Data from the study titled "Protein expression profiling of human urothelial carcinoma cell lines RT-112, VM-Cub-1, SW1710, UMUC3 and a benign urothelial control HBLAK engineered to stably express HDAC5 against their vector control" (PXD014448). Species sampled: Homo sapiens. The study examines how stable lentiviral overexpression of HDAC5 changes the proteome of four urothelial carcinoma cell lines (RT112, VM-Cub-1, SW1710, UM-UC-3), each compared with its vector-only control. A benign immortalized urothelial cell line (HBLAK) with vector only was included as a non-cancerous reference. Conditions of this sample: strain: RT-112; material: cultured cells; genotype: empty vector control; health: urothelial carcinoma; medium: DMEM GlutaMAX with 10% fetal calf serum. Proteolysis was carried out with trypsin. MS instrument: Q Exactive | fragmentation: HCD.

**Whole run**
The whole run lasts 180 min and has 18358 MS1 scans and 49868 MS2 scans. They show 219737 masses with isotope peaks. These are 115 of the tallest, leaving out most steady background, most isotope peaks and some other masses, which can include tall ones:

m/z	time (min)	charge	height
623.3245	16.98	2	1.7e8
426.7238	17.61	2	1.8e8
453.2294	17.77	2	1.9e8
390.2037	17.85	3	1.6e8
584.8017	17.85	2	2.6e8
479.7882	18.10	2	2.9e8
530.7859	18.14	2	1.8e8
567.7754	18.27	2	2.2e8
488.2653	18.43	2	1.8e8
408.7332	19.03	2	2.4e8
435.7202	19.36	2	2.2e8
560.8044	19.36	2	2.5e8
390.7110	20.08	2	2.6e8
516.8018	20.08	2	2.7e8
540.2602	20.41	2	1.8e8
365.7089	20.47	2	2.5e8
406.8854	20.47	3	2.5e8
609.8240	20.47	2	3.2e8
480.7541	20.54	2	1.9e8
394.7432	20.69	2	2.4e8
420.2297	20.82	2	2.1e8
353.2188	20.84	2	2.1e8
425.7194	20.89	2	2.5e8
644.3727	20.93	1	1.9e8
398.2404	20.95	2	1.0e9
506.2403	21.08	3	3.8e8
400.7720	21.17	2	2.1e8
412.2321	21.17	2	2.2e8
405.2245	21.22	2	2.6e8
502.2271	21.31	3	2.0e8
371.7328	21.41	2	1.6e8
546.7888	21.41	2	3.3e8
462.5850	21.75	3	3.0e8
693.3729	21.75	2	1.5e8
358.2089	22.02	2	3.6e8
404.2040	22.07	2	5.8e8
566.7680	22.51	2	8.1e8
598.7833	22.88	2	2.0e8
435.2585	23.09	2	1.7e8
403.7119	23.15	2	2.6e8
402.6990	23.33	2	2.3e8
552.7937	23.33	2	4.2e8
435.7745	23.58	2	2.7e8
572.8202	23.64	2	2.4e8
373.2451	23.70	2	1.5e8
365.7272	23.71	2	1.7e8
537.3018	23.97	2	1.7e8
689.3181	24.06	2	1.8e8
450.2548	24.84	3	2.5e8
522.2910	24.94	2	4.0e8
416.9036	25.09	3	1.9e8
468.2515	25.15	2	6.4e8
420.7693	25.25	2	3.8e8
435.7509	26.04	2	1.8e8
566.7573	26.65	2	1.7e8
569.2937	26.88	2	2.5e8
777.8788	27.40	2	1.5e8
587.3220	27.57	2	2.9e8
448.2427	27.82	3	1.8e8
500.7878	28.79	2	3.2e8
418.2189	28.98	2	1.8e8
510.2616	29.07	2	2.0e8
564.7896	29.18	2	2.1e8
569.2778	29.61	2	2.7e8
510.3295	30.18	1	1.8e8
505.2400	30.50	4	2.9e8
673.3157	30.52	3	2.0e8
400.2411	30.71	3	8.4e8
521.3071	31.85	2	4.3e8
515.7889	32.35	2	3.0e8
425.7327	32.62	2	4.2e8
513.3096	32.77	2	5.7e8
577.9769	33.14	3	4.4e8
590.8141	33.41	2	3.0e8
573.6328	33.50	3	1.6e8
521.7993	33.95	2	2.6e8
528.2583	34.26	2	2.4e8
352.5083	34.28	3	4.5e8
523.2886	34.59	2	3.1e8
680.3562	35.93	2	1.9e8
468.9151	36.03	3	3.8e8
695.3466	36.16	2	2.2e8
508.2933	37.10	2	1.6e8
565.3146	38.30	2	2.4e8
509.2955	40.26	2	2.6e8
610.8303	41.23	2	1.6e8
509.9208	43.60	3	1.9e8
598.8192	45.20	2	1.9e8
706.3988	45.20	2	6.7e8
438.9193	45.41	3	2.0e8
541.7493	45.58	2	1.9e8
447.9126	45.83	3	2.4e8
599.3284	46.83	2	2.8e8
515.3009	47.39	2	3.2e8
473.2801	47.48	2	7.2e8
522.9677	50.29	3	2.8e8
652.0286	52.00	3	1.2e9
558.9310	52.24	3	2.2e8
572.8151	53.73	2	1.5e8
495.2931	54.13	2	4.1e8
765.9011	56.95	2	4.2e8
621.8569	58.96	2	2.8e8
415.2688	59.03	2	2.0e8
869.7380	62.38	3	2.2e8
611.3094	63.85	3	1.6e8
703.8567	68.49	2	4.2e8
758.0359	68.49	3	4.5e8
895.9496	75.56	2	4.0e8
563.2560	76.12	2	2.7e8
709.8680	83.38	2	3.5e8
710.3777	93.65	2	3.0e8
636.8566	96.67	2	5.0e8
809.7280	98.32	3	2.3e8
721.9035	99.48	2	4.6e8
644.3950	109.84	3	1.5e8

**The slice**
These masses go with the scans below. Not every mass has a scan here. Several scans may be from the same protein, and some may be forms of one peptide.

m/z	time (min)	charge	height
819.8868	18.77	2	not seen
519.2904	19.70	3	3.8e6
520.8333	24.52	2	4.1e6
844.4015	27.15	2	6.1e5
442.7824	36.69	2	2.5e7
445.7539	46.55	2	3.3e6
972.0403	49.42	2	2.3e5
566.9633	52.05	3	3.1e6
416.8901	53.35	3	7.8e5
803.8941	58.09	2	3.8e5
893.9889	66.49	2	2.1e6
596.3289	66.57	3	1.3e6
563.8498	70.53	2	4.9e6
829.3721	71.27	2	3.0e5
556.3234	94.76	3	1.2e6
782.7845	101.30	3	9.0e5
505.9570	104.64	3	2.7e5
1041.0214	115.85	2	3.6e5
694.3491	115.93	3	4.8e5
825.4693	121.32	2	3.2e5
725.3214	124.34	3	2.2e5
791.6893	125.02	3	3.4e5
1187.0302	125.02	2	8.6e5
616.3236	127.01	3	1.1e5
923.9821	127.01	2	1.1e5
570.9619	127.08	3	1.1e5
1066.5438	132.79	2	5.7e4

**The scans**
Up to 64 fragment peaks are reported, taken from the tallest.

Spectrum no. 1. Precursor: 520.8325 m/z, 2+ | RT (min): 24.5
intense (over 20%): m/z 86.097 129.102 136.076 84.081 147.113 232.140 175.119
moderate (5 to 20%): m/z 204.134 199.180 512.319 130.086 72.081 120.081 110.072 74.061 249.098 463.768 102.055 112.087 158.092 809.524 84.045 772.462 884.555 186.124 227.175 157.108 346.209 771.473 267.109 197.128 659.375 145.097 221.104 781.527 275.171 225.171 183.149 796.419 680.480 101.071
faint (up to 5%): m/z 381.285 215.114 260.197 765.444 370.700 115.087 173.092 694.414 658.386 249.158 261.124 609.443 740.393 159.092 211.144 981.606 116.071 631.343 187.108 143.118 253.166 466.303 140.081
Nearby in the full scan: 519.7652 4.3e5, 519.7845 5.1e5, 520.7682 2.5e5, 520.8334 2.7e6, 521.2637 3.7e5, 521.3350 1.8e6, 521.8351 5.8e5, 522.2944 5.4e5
Likeliest peptide: RIILLAEGR
Assignment confidence: 99%
Protein: Adenosylhomocysteinase (AHCY, P23526)
Fragment matches: 175.119 y_1, 232.140 y_2, 658.386 y_6, 771.473 y_7, 884.555 y_8, 609.443 b_5, 680.480 b_6, 809.524 b_7, 157.108 y_1-H2O, 158.092 y_1-NH3, 215.114 y_2-NH3, 253.166 b_2-NH3, 781.527 a_7, 512.319 prec-NH3 2+, 84.045 immonium E-H2O, 86.097 immonium L/I, 102.055 immonium E, 112.087 immonium R-NH3

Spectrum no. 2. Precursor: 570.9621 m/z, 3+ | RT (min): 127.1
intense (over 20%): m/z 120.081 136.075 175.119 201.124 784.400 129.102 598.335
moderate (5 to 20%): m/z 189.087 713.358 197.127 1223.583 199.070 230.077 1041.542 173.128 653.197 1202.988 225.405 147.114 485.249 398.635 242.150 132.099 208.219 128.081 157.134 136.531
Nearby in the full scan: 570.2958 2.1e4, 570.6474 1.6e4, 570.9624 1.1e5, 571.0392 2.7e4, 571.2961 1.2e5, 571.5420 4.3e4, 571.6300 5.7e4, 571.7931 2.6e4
Likeliest peptide: DNVDLLGSLADLYFR
Assignment confidence: 99%
Protein: Anaphase-promoting complex subunit 7 (ANAPC7, Q9UJX3)
Fragment matches: 175.119 y_1, 485.249 y_3, 598.335 y_4, 713.358 y_5, 784.400 y_6, 1041.542 y_9, 230.077 b_2, 173.128 int SL-CO, 201.124 int SL, 120.081 immonium F, 136.075 immonium Y

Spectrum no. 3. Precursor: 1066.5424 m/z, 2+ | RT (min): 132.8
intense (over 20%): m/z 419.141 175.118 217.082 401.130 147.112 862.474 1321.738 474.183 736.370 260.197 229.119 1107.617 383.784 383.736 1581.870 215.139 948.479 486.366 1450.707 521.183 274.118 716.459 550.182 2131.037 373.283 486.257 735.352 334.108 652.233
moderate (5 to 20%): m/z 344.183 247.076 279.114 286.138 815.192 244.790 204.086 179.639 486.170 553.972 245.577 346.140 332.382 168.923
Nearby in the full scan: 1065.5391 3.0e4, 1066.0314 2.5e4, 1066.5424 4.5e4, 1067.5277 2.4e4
Likeliest peptide: TDSDMFIN[Deamidated]VDYLTELLLK with an M+1 precursor
Assignment confidence: 85%
Other possibilities: TDSDMFINVDYLTELLLK with an M+2 precursor (5%)
Protein: Beta-1,3-galactosyltransferase 5 (B3GALT5, Q9Y2C3)
Fragment matches for the first candidate: 147.112 y_1, 260.197 y_2, 373.283 y_3, 486.366 y_4, 716.459 y_6, 1107.617 y_9, 1321.738 y_11, 1581.870 y_13, 217.082 b_2, 419.141 b_4, 550.182 b_5, 401.130 b_4-H2O, 334.108 int SDM, 344.183 int LTE

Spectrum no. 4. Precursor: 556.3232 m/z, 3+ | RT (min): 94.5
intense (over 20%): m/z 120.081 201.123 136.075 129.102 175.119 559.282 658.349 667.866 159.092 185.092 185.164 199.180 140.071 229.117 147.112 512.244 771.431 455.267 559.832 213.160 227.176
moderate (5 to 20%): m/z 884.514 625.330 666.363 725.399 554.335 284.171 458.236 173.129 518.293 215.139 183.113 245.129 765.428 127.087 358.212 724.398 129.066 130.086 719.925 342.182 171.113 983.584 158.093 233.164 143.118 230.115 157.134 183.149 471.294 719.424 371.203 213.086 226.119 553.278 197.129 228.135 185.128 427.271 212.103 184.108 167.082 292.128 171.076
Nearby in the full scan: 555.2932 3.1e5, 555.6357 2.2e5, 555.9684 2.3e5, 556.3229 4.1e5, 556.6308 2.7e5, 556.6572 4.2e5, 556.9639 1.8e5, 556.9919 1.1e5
Likeliest peptide: QTPPFLVLLVTSSHK
Assignment confidence: 99%
Protein: Beta-1,3-galactosyltransferase 5 (B3GALT5, Q9Y2C3)
Fragment matches: 147.112 y_1, 284.171 y_2, 371.203 y_3, 458.236 y_4, 559.282 y_5, 658.349 y_6, 771.431 y_7, 884.514 y_8, 983.584 y_9, 719.424 y_13 2+, 230.115 b_2, 129.102 y_1-H2O, 130.086 y_1-NH3, 212.103 b_2-H2O, 213.086 b_2-NH3, 553.278 b_5-H2O, 666.363 b_6-H2O, 765.428 b_7-H2O, 342.182 int PPF, 358.212 int PFL, 455.267 int PPFL, 554.335 int PPFLV, 120.081 immonium F

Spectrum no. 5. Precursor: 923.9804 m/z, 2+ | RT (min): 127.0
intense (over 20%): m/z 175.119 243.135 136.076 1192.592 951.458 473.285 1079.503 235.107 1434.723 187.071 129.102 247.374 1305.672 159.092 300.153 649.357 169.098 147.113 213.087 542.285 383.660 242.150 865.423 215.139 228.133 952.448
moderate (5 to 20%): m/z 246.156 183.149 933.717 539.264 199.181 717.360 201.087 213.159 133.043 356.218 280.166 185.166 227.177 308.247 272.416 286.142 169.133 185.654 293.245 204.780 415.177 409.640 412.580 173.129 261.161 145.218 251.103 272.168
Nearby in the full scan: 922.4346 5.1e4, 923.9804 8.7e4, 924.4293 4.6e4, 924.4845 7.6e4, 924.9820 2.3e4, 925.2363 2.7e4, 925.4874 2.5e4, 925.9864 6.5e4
Likeliest peptide: EGILELLQSFEDQGLR
Assignment confidence: 99%
Protein: NFX1-type zinc finger-containing protein 1 (ZNFX1, Q9P2E3)
Fragment matches: 175.119 y_1, 473.285 y_4, 717.360 y_6, 951.458 y_8, 1079.503 y_9, 1192.592 y_10, 1305.672 y_11, 1434.723 y_12, 187.071 b_2, 300.153 b_3, 542.285 b_5, 356.218 int ILE

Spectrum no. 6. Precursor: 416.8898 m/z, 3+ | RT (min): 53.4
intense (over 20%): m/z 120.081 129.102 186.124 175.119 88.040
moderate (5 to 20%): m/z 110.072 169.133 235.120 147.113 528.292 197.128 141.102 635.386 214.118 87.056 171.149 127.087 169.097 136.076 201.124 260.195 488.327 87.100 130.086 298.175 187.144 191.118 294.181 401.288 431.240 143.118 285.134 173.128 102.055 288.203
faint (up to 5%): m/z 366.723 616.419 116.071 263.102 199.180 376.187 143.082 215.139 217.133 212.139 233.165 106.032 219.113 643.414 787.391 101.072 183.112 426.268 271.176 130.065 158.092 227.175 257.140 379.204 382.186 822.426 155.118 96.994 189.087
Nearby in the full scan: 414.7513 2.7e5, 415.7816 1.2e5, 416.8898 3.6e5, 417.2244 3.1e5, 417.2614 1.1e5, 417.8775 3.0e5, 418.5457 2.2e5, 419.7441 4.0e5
Likeliest peptide: NVNVFFPHFK
Assignment confidence: 99%
Protein: Ubiquitin-conjugating enzyme E2 variant 3 (UEVLD, Q8IX04)
Fragment matches: 147.113 y_1, 294.181 y_2, 431.240 y_3, 528.292 y_4, 822.426 y_6, 214.118 b_2, 129.102 y_1-H2O, 130.086 y_1-NH3, 87.056 a_1, 186.124 a_2, 382.186 int FPH, 110.072 immonium H, 120.081 immonium F

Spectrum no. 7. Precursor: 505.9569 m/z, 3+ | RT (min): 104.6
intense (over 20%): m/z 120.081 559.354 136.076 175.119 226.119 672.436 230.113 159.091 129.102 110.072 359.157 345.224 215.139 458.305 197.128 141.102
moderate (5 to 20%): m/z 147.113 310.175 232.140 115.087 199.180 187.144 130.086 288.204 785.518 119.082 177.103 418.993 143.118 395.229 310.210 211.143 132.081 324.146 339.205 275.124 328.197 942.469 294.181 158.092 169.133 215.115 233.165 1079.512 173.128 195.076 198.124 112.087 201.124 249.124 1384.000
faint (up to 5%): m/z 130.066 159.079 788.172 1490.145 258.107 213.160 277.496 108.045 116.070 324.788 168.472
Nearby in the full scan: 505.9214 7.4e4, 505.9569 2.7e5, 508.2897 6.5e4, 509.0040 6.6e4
Likeliest peptide: TQEFPQILTLIGR
Assignment confidence: 99%
Protein: Endoplasmic reticulum aminopeptidase 1 (ERAP1, Q9NZ08)
Fragment matches: 175.119 y_1, 232.140 y_2, 345.224 y_3, 458.305 y_4, 559.354 y_5, 672.436 y_6, 785.518 y_7, 230.113 b_2, 359.157 b_3, 158.092 y_1-NH3, 215.115 y_2-NH3, 328.197 y_3-NH3, 187.144 int LT-CO, 197.128 int LT-H2O, 198.124 int PQ-CO, 215.139 int LT, 226.119 int PQ, 258.107 int QE, 112.087 immonium R-NH3, 120.081 immonium F

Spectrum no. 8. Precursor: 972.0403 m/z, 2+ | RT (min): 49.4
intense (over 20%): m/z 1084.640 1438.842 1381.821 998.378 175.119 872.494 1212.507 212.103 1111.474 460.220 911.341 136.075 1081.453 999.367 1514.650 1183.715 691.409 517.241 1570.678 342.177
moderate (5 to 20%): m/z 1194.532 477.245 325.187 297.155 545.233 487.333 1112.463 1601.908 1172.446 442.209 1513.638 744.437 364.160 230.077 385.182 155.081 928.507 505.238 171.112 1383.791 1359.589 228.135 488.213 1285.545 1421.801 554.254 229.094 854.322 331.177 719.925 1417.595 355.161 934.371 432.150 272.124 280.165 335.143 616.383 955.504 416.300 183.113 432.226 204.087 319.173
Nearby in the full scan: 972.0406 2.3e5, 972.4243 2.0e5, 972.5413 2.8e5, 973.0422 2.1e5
Likeliest peptide: LGGNYGPTVLVQQEALKR
Assignment confidence: 99%
Protein: Branched-chain-amino-acid aminotransferase, mitochondrial (BCAT2, O15382)
Fragment matches: 175.119 y_1, 416.300 y_3, 487.333 y_4, 616.383 y_5, 744.437 y_6, 872.494 y_7, 1084.640 y_9, 1183.715 y_10, 1381.821 y_12, 691.409 y_12 2+, 1438.842 y_13, 719.925 y_13 2+, 1601.908 y_14, 171.112 b_2, 228.135 b_3, 342.177 b_4, 505.238 b_5, 1421.801 y_13-NH3, 488.213 b_5-NH3, 545.233 b_6-NH3, 955.504 b_10-NH3, 477.245 a_5, 155.081 int GP, 229.094 int GGN, 136.075 immonium Y

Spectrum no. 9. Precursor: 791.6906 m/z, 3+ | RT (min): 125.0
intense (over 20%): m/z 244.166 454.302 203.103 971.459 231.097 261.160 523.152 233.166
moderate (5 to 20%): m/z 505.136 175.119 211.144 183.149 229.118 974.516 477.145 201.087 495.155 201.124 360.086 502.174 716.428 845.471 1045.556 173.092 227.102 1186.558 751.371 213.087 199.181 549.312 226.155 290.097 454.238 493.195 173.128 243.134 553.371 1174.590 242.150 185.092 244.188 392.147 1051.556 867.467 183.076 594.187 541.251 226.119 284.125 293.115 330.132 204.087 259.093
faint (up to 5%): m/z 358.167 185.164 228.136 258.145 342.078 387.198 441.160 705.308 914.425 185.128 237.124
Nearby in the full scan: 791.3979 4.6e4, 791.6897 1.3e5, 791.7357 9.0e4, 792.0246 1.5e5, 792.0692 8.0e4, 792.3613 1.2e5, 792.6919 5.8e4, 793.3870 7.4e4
Likeliest peptide: C[Pyro-carbamidomethyl]DTYATEFDLEAEEYVPLPK
Assignment confidence: 70%
Protein: RuvB-like 1 (RUVBL1, Q9Y265), if the peptide is right
Fragment matches: 244.166 y_2, 454.302 y_4, 553.371 y_5, 716.428 y_6, 845.471 y_7, 974.516 y_8, 1045.556 y_9, 1174.590 y_10, 360.086 b_3, 523.152 b_4, 594.187 b_5, 226.155 y_2-H2O, 342.078 b_3-H2O, 505.136 b_4-H2O, 495.155 a_4, 330.132 int EAE, 392.147 int EFD, 493.195 int TEFD

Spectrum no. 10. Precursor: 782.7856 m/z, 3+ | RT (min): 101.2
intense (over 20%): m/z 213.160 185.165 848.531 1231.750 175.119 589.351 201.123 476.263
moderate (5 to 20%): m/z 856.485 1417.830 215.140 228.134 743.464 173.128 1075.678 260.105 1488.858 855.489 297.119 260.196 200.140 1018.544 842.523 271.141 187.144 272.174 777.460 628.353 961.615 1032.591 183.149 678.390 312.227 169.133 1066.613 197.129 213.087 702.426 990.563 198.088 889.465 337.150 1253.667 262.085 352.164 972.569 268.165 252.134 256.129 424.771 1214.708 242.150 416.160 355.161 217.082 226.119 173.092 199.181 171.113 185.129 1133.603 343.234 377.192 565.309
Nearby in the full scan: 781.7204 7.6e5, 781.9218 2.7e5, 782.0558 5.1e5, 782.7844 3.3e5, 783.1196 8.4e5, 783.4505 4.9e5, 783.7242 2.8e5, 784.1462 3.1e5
Likeliest peptide: VLVC[Carbamidomethyl]TATLAWGVNLPAHAVIIK
Assignment confidence: 90%
Protein: Activating signal cointegrator 1 complex subunit 3 (ASCC3, Q8N3C0)
Fragment matches: 260.196 y_2, 187.144 y_3 2+, 848.531 y_8, 424.771 y_8 2+, 961.615 y_9, 1231.750 y_12, 1417.830 y_13, 1488.858 y_14, 213.160 b_2, 312.227 b_3, 1253.667 b_12-H2O, 185.165 a_2, 171.113 int AV, 173.092 int TA, 185.129 int LA, 197.129 int TL-H2O, 200.140 int NL-CO, 215.140 int TL, 228.134 int NL, 260.105 int VC[Carbamidomethyl], 262.085 int C[Carbamidomethyl]T, 271.141 int GVN, 377.192 int PAHA, 476.263 int PAHAV

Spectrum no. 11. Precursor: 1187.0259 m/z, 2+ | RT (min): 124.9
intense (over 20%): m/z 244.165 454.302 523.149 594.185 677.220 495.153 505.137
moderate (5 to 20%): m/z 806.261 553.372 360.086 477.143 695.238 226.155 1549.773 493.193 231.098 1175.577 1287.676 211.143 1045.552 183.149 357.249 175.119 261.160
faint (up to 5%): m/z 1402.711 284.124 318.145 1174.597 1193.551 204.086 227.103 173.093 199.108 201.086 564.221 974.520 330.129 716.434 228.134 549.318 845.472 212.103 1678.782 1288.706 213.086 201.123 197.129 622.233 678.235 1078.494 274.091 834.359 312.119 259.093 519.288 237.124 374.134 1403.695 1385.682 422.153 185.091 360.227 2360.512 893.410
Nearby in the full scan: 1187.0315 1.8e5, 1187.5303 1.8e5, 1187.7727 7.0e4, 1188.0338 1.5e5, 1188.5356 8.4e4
Likeliest peptide: C[Pyro-carbamidomethyl]DTYATEFDLEAEEYVPLPK
Assignment confidence: 70%
Protein: RuvB-like 1 (RUVBL1, Q9Y265), if the peptide is right
Fragment matches: 244.165 y_2, 357.249 y_3, 454.302 y_4, 553.372 y_5, 716.434 y_6, 845.472 y_7, 974.520 y_8, 1045.552 y_9, 1174.597 y_10, 1287.676 y_11, 1402.711 y_12, 1549.773 y_13, 360.086 b_3, 523.149 b_4, 594.185 b_5, 695.238 b_6, 226.155 y_2-H2O, 1385.682 y_12-NH3, 505.137 b_4-H2O, 677.220 b_6-H2O, 806.261 b_7-H2O, 495.153 a_4, 173.093 int AT, 183.149 int PL-CO, 197.129 int VP, 201.086 int EA, 211.143 int PL, 213.086 int TE-H2O, 231.098 int TE, 259.093 int EE, 312.119 int EAE-H2O, 330.129 int EAE, 422.153 int EEY, 493.193 int TEFD

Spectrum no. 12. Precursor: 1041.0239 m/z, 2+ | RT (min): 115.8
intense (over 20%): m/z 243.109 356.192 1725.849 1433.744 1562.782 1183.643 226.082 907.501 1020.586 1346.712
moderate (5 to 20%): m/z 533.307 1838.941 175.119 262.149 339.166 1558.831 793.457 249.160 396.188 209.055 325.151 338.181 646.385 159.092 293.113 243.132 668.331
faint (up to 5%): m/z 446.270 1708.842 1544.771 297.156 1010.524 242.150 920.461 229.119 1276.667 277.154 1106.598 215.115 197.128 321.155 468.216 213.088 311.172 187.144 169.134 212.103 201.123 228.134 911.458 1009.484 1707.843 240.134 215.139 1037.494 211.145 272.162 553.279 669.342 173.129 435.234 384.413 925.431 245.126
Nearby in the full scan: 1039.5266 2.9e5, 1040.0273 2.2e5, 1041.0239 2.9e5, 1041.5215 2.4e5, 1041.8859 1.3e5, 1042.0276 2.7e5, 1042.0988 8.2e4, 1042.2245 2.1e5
Likeliest peptide: NQLYESYYLNFISAISR
Assignment confidence: 99%
Protein: Sec1 family domain-containing protein 1 (SCFD1, Q8WVM8)
Fragment matches: 175.119 y_1, 262.149 y_2, 446.270 y_4, 533.307 y_5, 646.385 y_6, 793.457 y_7, 907.501 y_8, 1020.586 y_9, 1183.643 y_10, 1346.712 y_11, 1433.744 y_12, 1562.782 y_13, 1725.849 y_14, 1838.941 y_15, 243.109 b_2, 356.192 b_3, 245.126 y_2-NH3, 1544.771 y_13-H2O, 1707.843 y_14-H2O, 1708.842 y_14-NH3, 911.458 y_15-NH3 2+, 226.082 b_2-NH3, 338.181 b_3-H2O, 339.166 b_3-NH3, 215.115 a_2, 173.129 int IS-CO, 201.123 int IS, 228.134 int LN, 242.150 int QL, 249.160 int LY-CO, 272.162 int ISA, 277.154 int LY, 293.113 int YE

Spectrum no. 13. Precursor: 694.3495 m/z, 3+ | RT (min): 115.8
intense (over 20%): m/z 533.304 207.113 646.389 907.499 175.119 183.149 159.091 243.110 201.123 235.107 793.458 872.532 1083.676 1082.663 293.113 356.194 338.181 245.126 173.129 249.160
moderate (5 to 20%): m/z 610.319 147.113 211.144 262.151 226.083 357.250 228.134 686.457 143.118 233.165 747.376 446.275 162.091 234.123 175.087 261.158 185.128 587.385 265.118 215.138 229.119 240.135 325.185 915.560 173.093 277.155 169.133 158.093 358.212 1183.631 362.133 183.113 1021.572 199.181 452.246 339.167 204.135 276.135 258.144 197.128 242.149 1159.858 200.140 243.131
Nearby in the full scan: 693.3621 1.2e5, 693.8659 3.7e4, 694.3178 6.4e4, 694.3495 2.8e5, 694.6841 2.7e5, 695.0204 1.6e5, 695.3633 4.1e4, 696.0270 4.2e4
Same neutral mass as scan 12, in a different charge state and at about the same time. The peaks in common include that scan's b_3, y_1, y_2, y_4, y_5, y_6, y_7 and y_8.
Likeliest peptide: NQLYESYYLNFISAISR
Assignment confidence: 99%
Protein: Sec1 family domain-containing protein 1 (SCFD1, Q8WVM8)
Fragment matches: 175.119 y_1, 262.151 y_2, 446.275 y_4, 533.304 y_5, 646.389 y_6, 793.458 y_7, 907.499 y_8, 243.110 b_2, 356.194 b_3, 158.093 y_1-NH3, 245.126 y_2-NH3, 358.212 y_3-NH3, 226.083 b_2-NH3, 338.181 b_3-H2O, 339.167 b_3-NH3

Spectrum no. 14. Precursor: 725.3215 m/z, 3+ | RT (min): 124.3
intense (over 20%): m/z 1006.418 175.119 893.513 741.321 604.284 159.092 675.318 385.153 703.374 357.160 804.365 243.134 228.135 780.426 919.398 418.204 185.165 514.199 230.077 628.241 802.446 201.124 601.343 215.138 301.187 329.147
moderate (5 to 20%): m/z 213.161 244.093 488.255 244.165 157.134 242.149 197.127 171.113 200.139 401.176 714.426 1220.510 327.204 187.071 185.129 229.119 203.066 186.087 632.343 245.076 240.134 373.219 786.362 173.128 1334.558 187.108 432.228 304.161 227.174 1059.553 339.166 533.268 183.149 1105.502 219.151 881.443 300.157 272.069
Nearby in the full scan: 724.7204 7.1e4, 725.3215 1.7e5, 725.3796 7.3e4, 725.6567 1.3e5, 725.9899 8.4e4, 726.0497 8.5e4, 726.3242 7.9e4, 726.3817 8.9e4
Likeliest peptide: C[Pyro-carbamidomethyl]GALENLVNDVSDEAWNER
Assignment confidence: 70%
Protein: Leucine-rich repeat-containing protein 1 (LRRC1, Q9BTT6), if the peptide is right
Fragment matches: 175.119 y_1, 304.161 y_2, 418.204 y_3, 604.284 y_4, 675.318 y_5, 804.365 y_6, 919.398 y_7, 1006.418 y_8, 1105.502 y_9, 1220.510 y_10, 1334.558 y_11, 272.069 b_3, 385.153 b_4, 514.199 b_5, 628.241 b_6, 741.321 b_7, 401.176 y_3-NH3, 786.362 y_6-H2O, 357.160 a_4, 157.134 int AL-CO, 185.129 int AL, 185.165 int LV-CO, 187.108 int VS, 200.139 int NL-CO, 203.066 int SD, 213.161 int LV, 215.138 int LE-CO, 228.135 int NL, 230.077 int ND, 242.149 int GAL, 243.134 int LE, 244.093 int EN, 245.076 int DE, 327.204 int NLV, 329.147 int VND, 159.092 immonium W

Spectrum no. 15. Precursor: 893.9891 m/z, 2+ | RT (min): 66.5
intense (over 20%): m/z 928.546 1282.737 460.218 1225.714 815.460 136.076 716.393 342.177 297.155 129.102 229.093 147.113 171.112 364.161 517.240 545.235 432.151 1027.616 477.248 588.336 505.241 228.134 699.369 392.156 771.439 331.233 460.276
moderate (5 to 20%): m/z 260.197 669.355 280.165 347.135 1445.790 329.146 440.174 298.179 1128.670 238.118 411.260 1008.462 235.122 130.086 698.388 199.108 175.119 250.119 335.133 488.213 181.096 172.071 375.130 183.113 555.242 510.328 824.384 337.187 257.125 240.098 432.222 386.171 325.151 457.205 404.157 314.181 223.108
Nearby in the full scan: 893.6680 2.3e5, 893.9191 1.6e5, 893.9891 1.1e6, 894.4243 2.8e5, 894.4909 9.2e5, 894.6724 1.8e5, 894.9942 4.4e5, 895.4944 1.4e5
Relative to scan 8, the neutral mass is about 156.10 Da lighter. Recurring here: that scan's b_2, b_3, b_4 and b_5. Shifted by that mass: that scan's y_3 to 260.197 (y_2 here), y_4 to 331.233 (y_3 here), y_5 to 460.276 (y_4 here), y_6 to 588.336 (y_5 here), y_7 to 716.393 (y_6 here).
Likeliest peptide: LGGNYGPTVLVQQEALK
Assignment confidence: 99%
Protein: Branched-chain-amino-acid aminotransferase, mitochondrial (BCAT2, O15382)
Fragment matches: 147.113 y_1, 260.197 y_2, 331.233 y_3, 460.276 y_4, 588.336 y_5, 716.393 y_6, 815.460 y_7, 928.546 y_8, 1027.616 y_9, 1128.670 y_10, 1225.714 y_11, 1282.737 y_12, 1445.790 y_13, 171.112 b_2, 228.134 b_3, 342.177 b_4, 505.241 b_5, 129.102 y_1-H2O, 130.086 y_1-NH3, 698.388 y_6-H2O, 699.369 y_6-NH3, 325.151 b_4-NH3, 488.213 b_5-NH3, 545.235 b_6-NH3, 314.181 a_4, 477.248 a_5, 172.071 int GN, 181.096 int PT-H2O, 199.108 int PT, 229.093 int GGN, 257.125 int QQ, 329.146 int QEA, 335.133 int GNY, 392.156 int GGNY, 411.260 int PTVL, 457.205 int QQEA, 510.328 int PTVLV, 136.076 immonium Y

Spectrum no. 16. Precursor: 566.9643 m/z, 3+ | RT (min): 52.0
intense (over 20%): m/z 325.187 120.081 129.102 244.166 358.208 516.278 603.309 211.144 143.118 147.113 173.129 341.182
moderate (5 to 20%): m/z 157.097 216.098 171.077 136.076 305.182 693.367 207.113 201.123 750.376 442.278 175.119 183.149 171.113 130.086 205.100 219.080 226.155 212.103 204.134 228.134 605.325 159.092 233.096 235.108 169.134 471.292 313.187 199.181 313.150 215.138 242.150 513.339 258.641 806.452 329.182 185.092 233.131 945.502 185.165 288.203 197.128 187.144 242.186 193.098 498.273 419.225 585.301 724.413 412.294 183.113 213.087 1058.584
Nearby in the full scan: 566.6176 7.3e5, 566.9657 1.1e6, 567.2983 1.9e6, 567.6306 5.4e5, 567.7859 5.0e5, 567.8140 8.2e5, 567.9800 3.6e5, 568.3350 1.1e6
Likeliest peptide: GLKLTFDSSFSPNTGK
Assignment confidence: 99%
Protein: Non-selective voltage-gated ion channel VDAC1 (VDAC1, P21796)
Fragment matches: 147.113 y_1, 204.134 y_2, 305.182 y_3, 419.225 y_4, 516.278 y_5, 258.641 y_5 2+, 603.309 y_6, 750.376 y_7, 171.113 b_2, 412.294 b_4, 513.339 b_5, 129.102 y_1-H2O, 130.086 y_1-NH3, 585.301 y_6-H2O, 143.118 a_2, 313.150 int PNT, 120.081 immonium F

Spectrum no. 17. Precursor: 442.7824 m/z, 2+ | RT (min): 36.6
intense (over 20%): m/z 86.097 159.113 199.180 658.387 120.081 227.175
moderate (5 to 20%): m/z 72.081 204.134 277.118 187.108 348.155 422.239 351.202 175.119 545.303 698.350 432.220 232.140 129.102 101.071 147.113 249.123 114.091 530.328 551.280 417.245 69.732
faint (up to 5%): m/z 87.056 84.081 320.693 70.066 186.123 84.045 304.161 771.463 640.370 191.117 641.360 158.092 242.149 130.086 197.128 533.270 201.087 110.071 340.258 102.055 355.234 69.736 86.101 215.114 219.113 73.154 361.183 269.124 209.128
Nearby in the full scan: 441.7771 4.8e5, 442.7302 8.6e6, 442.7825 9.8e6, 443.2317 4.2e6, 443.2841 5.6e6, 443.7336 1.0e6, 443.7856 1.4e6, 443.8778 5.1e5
Relative to scan 1, this peptide measures about 156.10 Da lighter. The peaks in common include scan 1's y_1, y_2, y_6 and y_7.
Likeliest peptide: IILLAEGR
Assignment confidence: 75%
Other possibilities: LLQIIER (25%)
Protein: Adenosylhomocysteinase (AHCY, P23526), if the peptide is right
Fragment matches for the first candidate: 175.119 y_1, 232.140 y_2, 361.183 y_3, 432.220 y_4, 545.303 y_5, 658.387 y_6, 771.463 y_7, 227.175 b_2, 340.258 b_3, 158.092 y_1-NH3, 215.114 y_2-NH3, 640.370 y_6-H2O, 641.360 y_6-NH3, 320.693 y_6-H2O 2+, 199.180 a_2, 201.087 int AE, 84.045 immonium E-H2O, 86.097 immonium L/I, 102.055 immonium E
Likely co-fragmented peptide: SVFEAFGK (2+, m/z 442.73): 147.113 y_1, 187.108 b_2, 204.134 y_2, 351.202 y_3, 422.239 y_4, 551.280 y_5, 698.350 y_6

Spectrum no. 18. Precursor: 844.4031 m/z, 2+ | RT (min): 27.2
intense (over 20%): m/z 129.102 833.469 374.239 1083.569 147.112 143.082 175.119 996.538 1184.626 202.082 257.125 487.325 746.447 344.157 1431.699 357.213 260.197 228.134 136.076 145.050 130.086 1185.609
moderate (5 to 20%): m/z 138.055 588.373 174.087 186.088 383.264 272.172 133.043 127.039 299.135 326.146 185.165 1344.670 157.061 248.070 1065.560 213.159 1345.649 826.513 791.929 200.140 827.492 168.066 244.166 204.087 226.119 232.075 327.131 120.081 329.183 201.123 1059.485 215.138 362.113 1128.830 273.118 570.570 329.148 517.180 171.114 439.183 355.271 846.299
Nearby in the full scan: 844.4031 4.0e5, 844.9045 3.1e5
Likeliest peptide: AANSC[Carbamidomethyl]TSYSGTTLNLK
Assignment confidence: 99%
Protein: LIM and calponin homology domains-containing protein 1 (LIMCH1, Q9UPQ0)
Fragment matches: 147.112 y_1, 260.197 y_2, 374.239 y_3, 487.325 y_4, 588.373 y_5, 746.447 y_7, 833.469 y_8, 996.538 y_9, 1083.569 y_10, 1184.626 y_11, 143.082 b_2, 257.125 b_3, 344.157 b_4, 129.102 y_1-H2O, 130.086 y_1-NH3, 357.213 y_3-NH3, 1065.560 y_10-H2O, 326.146 b_4-H2O, 327.131 b_4-NH3, 174.087 int NS-CO, 186.088 int AN, 200.140 int LN-CO, 202.082 int NS, 215.138 int TL, 228.134 int LN, 248.070 int SC[Carbamidomethyl], 273.118 int ANS, 329.183 int TLN, 362.113 int NSC[Carbamidomethyl], 439.183 int TSYS, 133.043 immonium C(cam), 136.076 immonium Y

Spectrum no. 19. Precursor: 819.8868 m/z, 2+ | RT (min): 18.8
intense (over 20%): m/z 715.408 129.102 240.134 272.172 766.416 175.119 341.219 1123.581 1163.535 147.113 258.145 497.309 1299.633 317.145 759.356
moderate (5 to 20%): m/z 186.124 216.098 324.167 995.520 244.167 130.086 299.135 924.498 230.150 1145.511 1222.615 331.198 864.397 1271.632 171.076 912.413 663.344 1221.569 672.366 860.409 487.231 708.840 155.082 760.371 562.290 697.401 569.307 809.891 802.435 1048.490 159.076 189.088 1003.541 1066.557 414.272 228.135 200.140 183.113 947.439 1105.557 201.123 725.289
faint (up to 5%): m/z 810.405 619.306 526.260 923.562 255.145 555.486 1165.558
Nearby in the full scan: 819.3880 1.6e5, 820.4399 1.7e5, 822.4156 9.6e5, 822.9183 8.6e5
Likeliest peptide: unknown

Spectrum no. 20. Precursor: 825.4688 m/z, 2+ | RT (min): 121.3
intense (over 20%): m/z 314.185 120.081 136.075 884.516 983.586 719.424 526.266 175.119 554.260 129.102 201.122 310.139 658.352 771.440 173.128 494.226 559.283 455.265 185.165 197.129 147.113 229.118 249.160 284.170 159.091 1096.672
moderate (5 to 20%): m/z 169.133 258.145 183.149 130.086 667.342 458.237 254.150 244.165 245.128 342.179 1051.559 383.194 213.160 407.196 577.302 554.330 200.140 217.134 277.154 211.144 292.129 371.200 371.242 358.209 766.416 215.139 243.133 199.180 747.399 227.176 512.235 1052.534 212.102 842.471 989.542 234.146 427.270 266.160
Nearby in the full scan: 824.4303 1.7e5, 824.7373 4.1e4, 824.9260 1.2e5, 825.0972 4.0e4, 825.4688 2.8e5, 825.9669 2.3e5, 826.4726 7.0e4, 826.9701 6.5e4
Compared with scan 4, the neutral mass is about 17.02 Da lighter. Shared peaks include scan 4's y_3, y_4, y_5, y_6, y_7, y_8, y_9 and y_13 2+.
Likeliest peptide: [Gln->pyro-Glu]-QTPPFLVLLVTSSHK
Assignment confidence: 99%
Protein: Beta-1,3-galactosyltransferase 5 (B3GALT5, Q9Y2C3)
Fragment matches: 147.113 y_1, 284.170 y_2, 371.200 y_3, 458.237 y_4, 559.283 y_5, 658.352 y_6, 771.440 y_7, 884.516 y_8, 983.586 y_9, 1096.672 y_10, 719.424 y_13 2+, 310.139 b_3, 407.196 b_4, 554.260 b_5, 667.342 b_6, 766.416 b_7, 129.102 y_1-H2O, 130.086 y_1-NH3, 266.160 y_2-H2O, 292.129 b_3-H2O, 526.266 a_5, 342.179 int PPF, 358.209 int PFL, 455.265 int PPFL, 554.330 int PPFLV, 120.081 immonium F

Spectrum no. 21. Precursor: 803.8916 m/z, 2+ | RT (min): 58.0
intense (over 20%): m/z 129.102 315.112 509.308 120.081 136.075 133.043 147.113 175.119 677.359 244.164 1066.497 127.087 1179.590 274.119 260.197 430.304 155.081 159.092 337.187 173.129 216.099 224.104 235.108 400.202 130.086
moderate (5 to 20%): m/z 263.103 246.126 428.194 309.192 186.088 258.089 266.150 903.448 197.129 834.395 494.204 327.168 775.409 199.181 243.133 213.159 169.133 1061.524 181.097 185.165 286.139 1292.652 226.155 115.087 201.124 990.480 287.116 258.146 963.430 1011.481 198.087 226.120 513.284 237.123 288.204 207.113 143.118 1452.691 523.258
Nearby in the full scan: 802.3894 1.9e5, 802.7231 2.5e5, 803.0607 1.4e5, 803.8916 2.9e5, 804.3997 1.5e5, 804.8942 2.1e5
Likeliest peptide: GPC[Carbamidomethyl]IIYNEDN[Deamidated]GIIK
Assignment confidence: 85%
Other possibilities: GPC[Carbamidomethyl]IIYN[Deamidated]EDNGIIK (15%)
Protein: Large ribosomal subunit protein uL4 (RPL4, P36578)
Fragment matches for the first candidate: 147.113 y_1, 260.197 y_2, 430.304 y_4, 903.448 y_8, 1066.497 y_9, 1179.590 y_10, 1292.652 y_11, 1452.691 y_12, 155.081 b_2, 315.112 b_3, 428.194 b_4, 129.102 y_1-H2O, 130.086 y_1-NH3, 127.087 a_2, 287.116 a_3, 400.202 a_4, 286.139 int N[Deamidated]GI, 133.043 immonium C(cam), 136.075 immonium Y

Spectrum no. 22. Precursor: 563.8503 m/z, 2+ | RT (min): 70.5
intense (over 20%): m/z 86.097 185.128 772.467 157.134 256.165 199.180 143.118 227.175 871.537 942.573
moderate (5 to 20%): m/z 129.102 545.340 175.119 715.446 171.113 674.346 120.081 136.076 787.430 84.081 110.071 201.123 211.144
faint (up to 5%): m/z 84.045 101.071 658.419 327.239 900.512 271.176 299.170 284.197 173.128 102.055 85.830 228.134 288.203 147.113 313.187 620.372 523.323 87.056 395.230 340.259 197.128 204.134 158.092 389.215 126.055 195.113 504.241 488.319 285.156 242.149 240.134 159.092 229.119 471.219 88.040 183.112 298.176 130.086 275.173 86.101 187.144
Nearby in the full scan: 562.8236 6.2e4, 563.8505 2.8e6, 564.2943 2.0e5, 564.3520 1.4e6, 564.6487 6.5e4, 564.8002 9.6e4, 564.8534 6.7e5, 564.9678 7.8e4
Likeliest peptide: ILLLGLDNAGK
Assignment confidence: 90%
Fragment matches: 147.113 y_1, 204.134 y_2, 275.173 y_3, 389.215 y_4, 504.241 y_5, 674.346 y_7, 787.430 y_8, 900.512 y_9, 227.175 b_2, 340.259 b_3, 129.102 y_1-H2O, 130.086 y_1-NH3, 199.180 a_2, 284.197 int LLG, 84.081 immonium K-NH3, 86.097 immonium L/I, 87.056 immonium N, 88.040 immonium D
Likely co-fragmented peptide: ALAVGGLGSIIR (2+, m/z 563.85): 175.119 y_1, 185.128 b_2, 256.165 b_3, 288.203 y_2, 488.319 y_4, 545.340 y_5, 658.419 y_6, 715.446 y_7, 772.467 y_8, 871.537 y_9, 942.573 y_10

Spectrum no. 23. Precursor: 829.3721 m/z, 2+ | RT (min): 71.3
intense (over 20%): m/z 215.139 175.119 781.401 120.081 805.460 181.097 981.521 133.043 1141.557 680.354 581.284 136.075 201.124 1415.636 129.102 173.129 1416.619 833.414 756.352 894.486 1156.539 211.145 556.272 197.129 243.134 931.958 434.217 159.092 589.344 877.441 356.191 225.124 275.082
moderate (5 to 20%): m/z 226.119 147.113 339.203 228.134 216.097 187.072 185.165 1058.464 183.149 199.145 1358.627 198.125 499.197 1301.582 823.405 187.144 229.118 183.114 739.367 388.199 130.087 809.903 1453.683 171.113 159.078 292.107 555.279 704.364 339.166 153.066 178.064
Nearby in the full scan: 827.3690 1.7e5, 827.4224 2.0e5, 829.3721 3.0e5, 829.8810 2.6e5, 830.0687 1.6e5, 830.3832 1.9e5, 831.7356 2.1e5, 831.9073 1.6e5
Likeliest peptide: EIGGC[Carbamidomethyl]C[Carbamidomethyl]SLTVFC[Carbamidomethyl]VR
Assignment confidence: 90%
Protein: Leucine-rich repeat-containing protein 1 (LRRC1, Q9BTT6)
Fragment matches: 175.119 y_1, 434.217 y_3, 581.284 y_4, 680.354 y_5, 781.401 y_6, 894.486 y_7, 981.521 y_8, 1141.557 y_9, 1301.582 y_10, 1415.636 y_12, 243.134 b_2, 756.352 y_13-NH3 2+, 225.124 b_2-H2O, 339.166 b_4-H2O, 499.197 b_5-H2O, 215.139 a_2, 171.113 int IG, 173.129 int SL-CO, 183.114 int SL-H2O, 201.124 int SL, 228.134 int IGG, 275.082 int GGC[Carbamidomethyl], 120.081 immonium F, 133.043 immonium C(cam)

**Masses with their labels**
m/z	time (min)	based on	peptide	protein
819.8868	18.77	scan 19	unknown	-
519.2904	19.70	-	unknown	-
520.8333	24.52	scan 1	RIILLAEGR	AHCY
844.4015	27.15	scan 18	AANSC[Carbamidomethyl]TSYSGTTLNLK	LIMCH1
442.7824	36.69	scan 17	IILLAEGR (uncertain)	AHCY, if the peptide is right
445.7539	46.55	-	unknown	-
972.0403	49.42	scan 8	LGGNYGPTVLVQQEALKR	BCAT2
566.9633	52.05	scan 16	GLKLTFDSSFSPNTGK	VDAC1
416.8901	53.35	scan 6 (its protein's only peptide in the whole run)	NVNVFFPHFK	UEVLD (rests on one peptide)
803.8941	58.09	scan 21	GPC[Carbamidomethyl]IIYNEDN[Deamidated]GIIK (site uncertain)	RPL4
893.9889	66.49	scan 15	LGGNYGPTVLVQQEALK	BCAT2
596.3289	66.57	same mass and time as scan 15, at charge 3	LGGNYGPTVLVQQEALK	BCAT2
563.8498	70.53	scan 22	ILLLGLDNAGK	-
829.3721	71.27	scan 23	EIGGC[Carbamidomethyl]C[Carbamidomethyl]SLTVFC[Carbamidomethyl]VR	LRRC1
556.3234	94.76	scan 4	QTPPFLVLLVTSSHK	B3GALT5
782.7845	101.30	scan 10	VLVC[Carbamidomethyl]TATLAWGVNLPAHAVIIK	ASCC3
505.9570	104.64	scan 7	TQEFPQILTLIGR	ERAP1
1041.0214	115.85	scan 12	NQLYESYYLNFISAISR	SCFD1
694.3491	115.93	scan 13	NQLYESYYLNFISAISR	SCFD1
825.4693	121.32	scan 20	[Gln->pyro-Glu]-QTPPFLVLLVTSSHK	B3GALT5
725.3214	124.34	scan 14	C[Pyro-carbamidomethyl]GALENLVNDVSDEAWNER (uncertain)	LRRC1, if the peptide is right
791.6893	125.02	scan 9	C[Pyro-carbamidomethyl]DTYATEFDLEAEEYVPLPK (uncertain)	RUVBL1, if the peptide is right
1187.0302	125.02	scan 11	C[Pyro-carbamidomethyl]DTYATEFDLEAEEYVPLPK (uncertain)	RUVBL1, if the peptide is right
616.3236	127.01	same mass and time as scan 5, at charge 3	EGILELLQSFEDQGLR	ZNFX1
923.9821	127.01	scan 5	EGILELLQSFEDQGLR	ZNFX1
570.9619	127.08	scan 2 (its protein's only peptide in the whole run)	DNVDLLGSLADLYFR	ANAPC7 (rests on one peptide)
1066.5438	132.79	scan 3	TDSDMFIN[Deamidated]VDYLTELLLK with an M+1 precursor	B3GALT5

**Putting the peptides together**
- Scans 3, 4 and 20: 2 peptides of Beta-1,3-galactosyltransferase 5 (B3GALT5, Q9Y2C3). These scans cover residues 54-68 and 155-172 of its 310 residues.
- Scans 8 and 15: 2 peptides of Branched-chain-amino-acid aminotransferase, mitochondrial (BCAT2, O15382). These scans cover residues 230-247 of its 392 residues.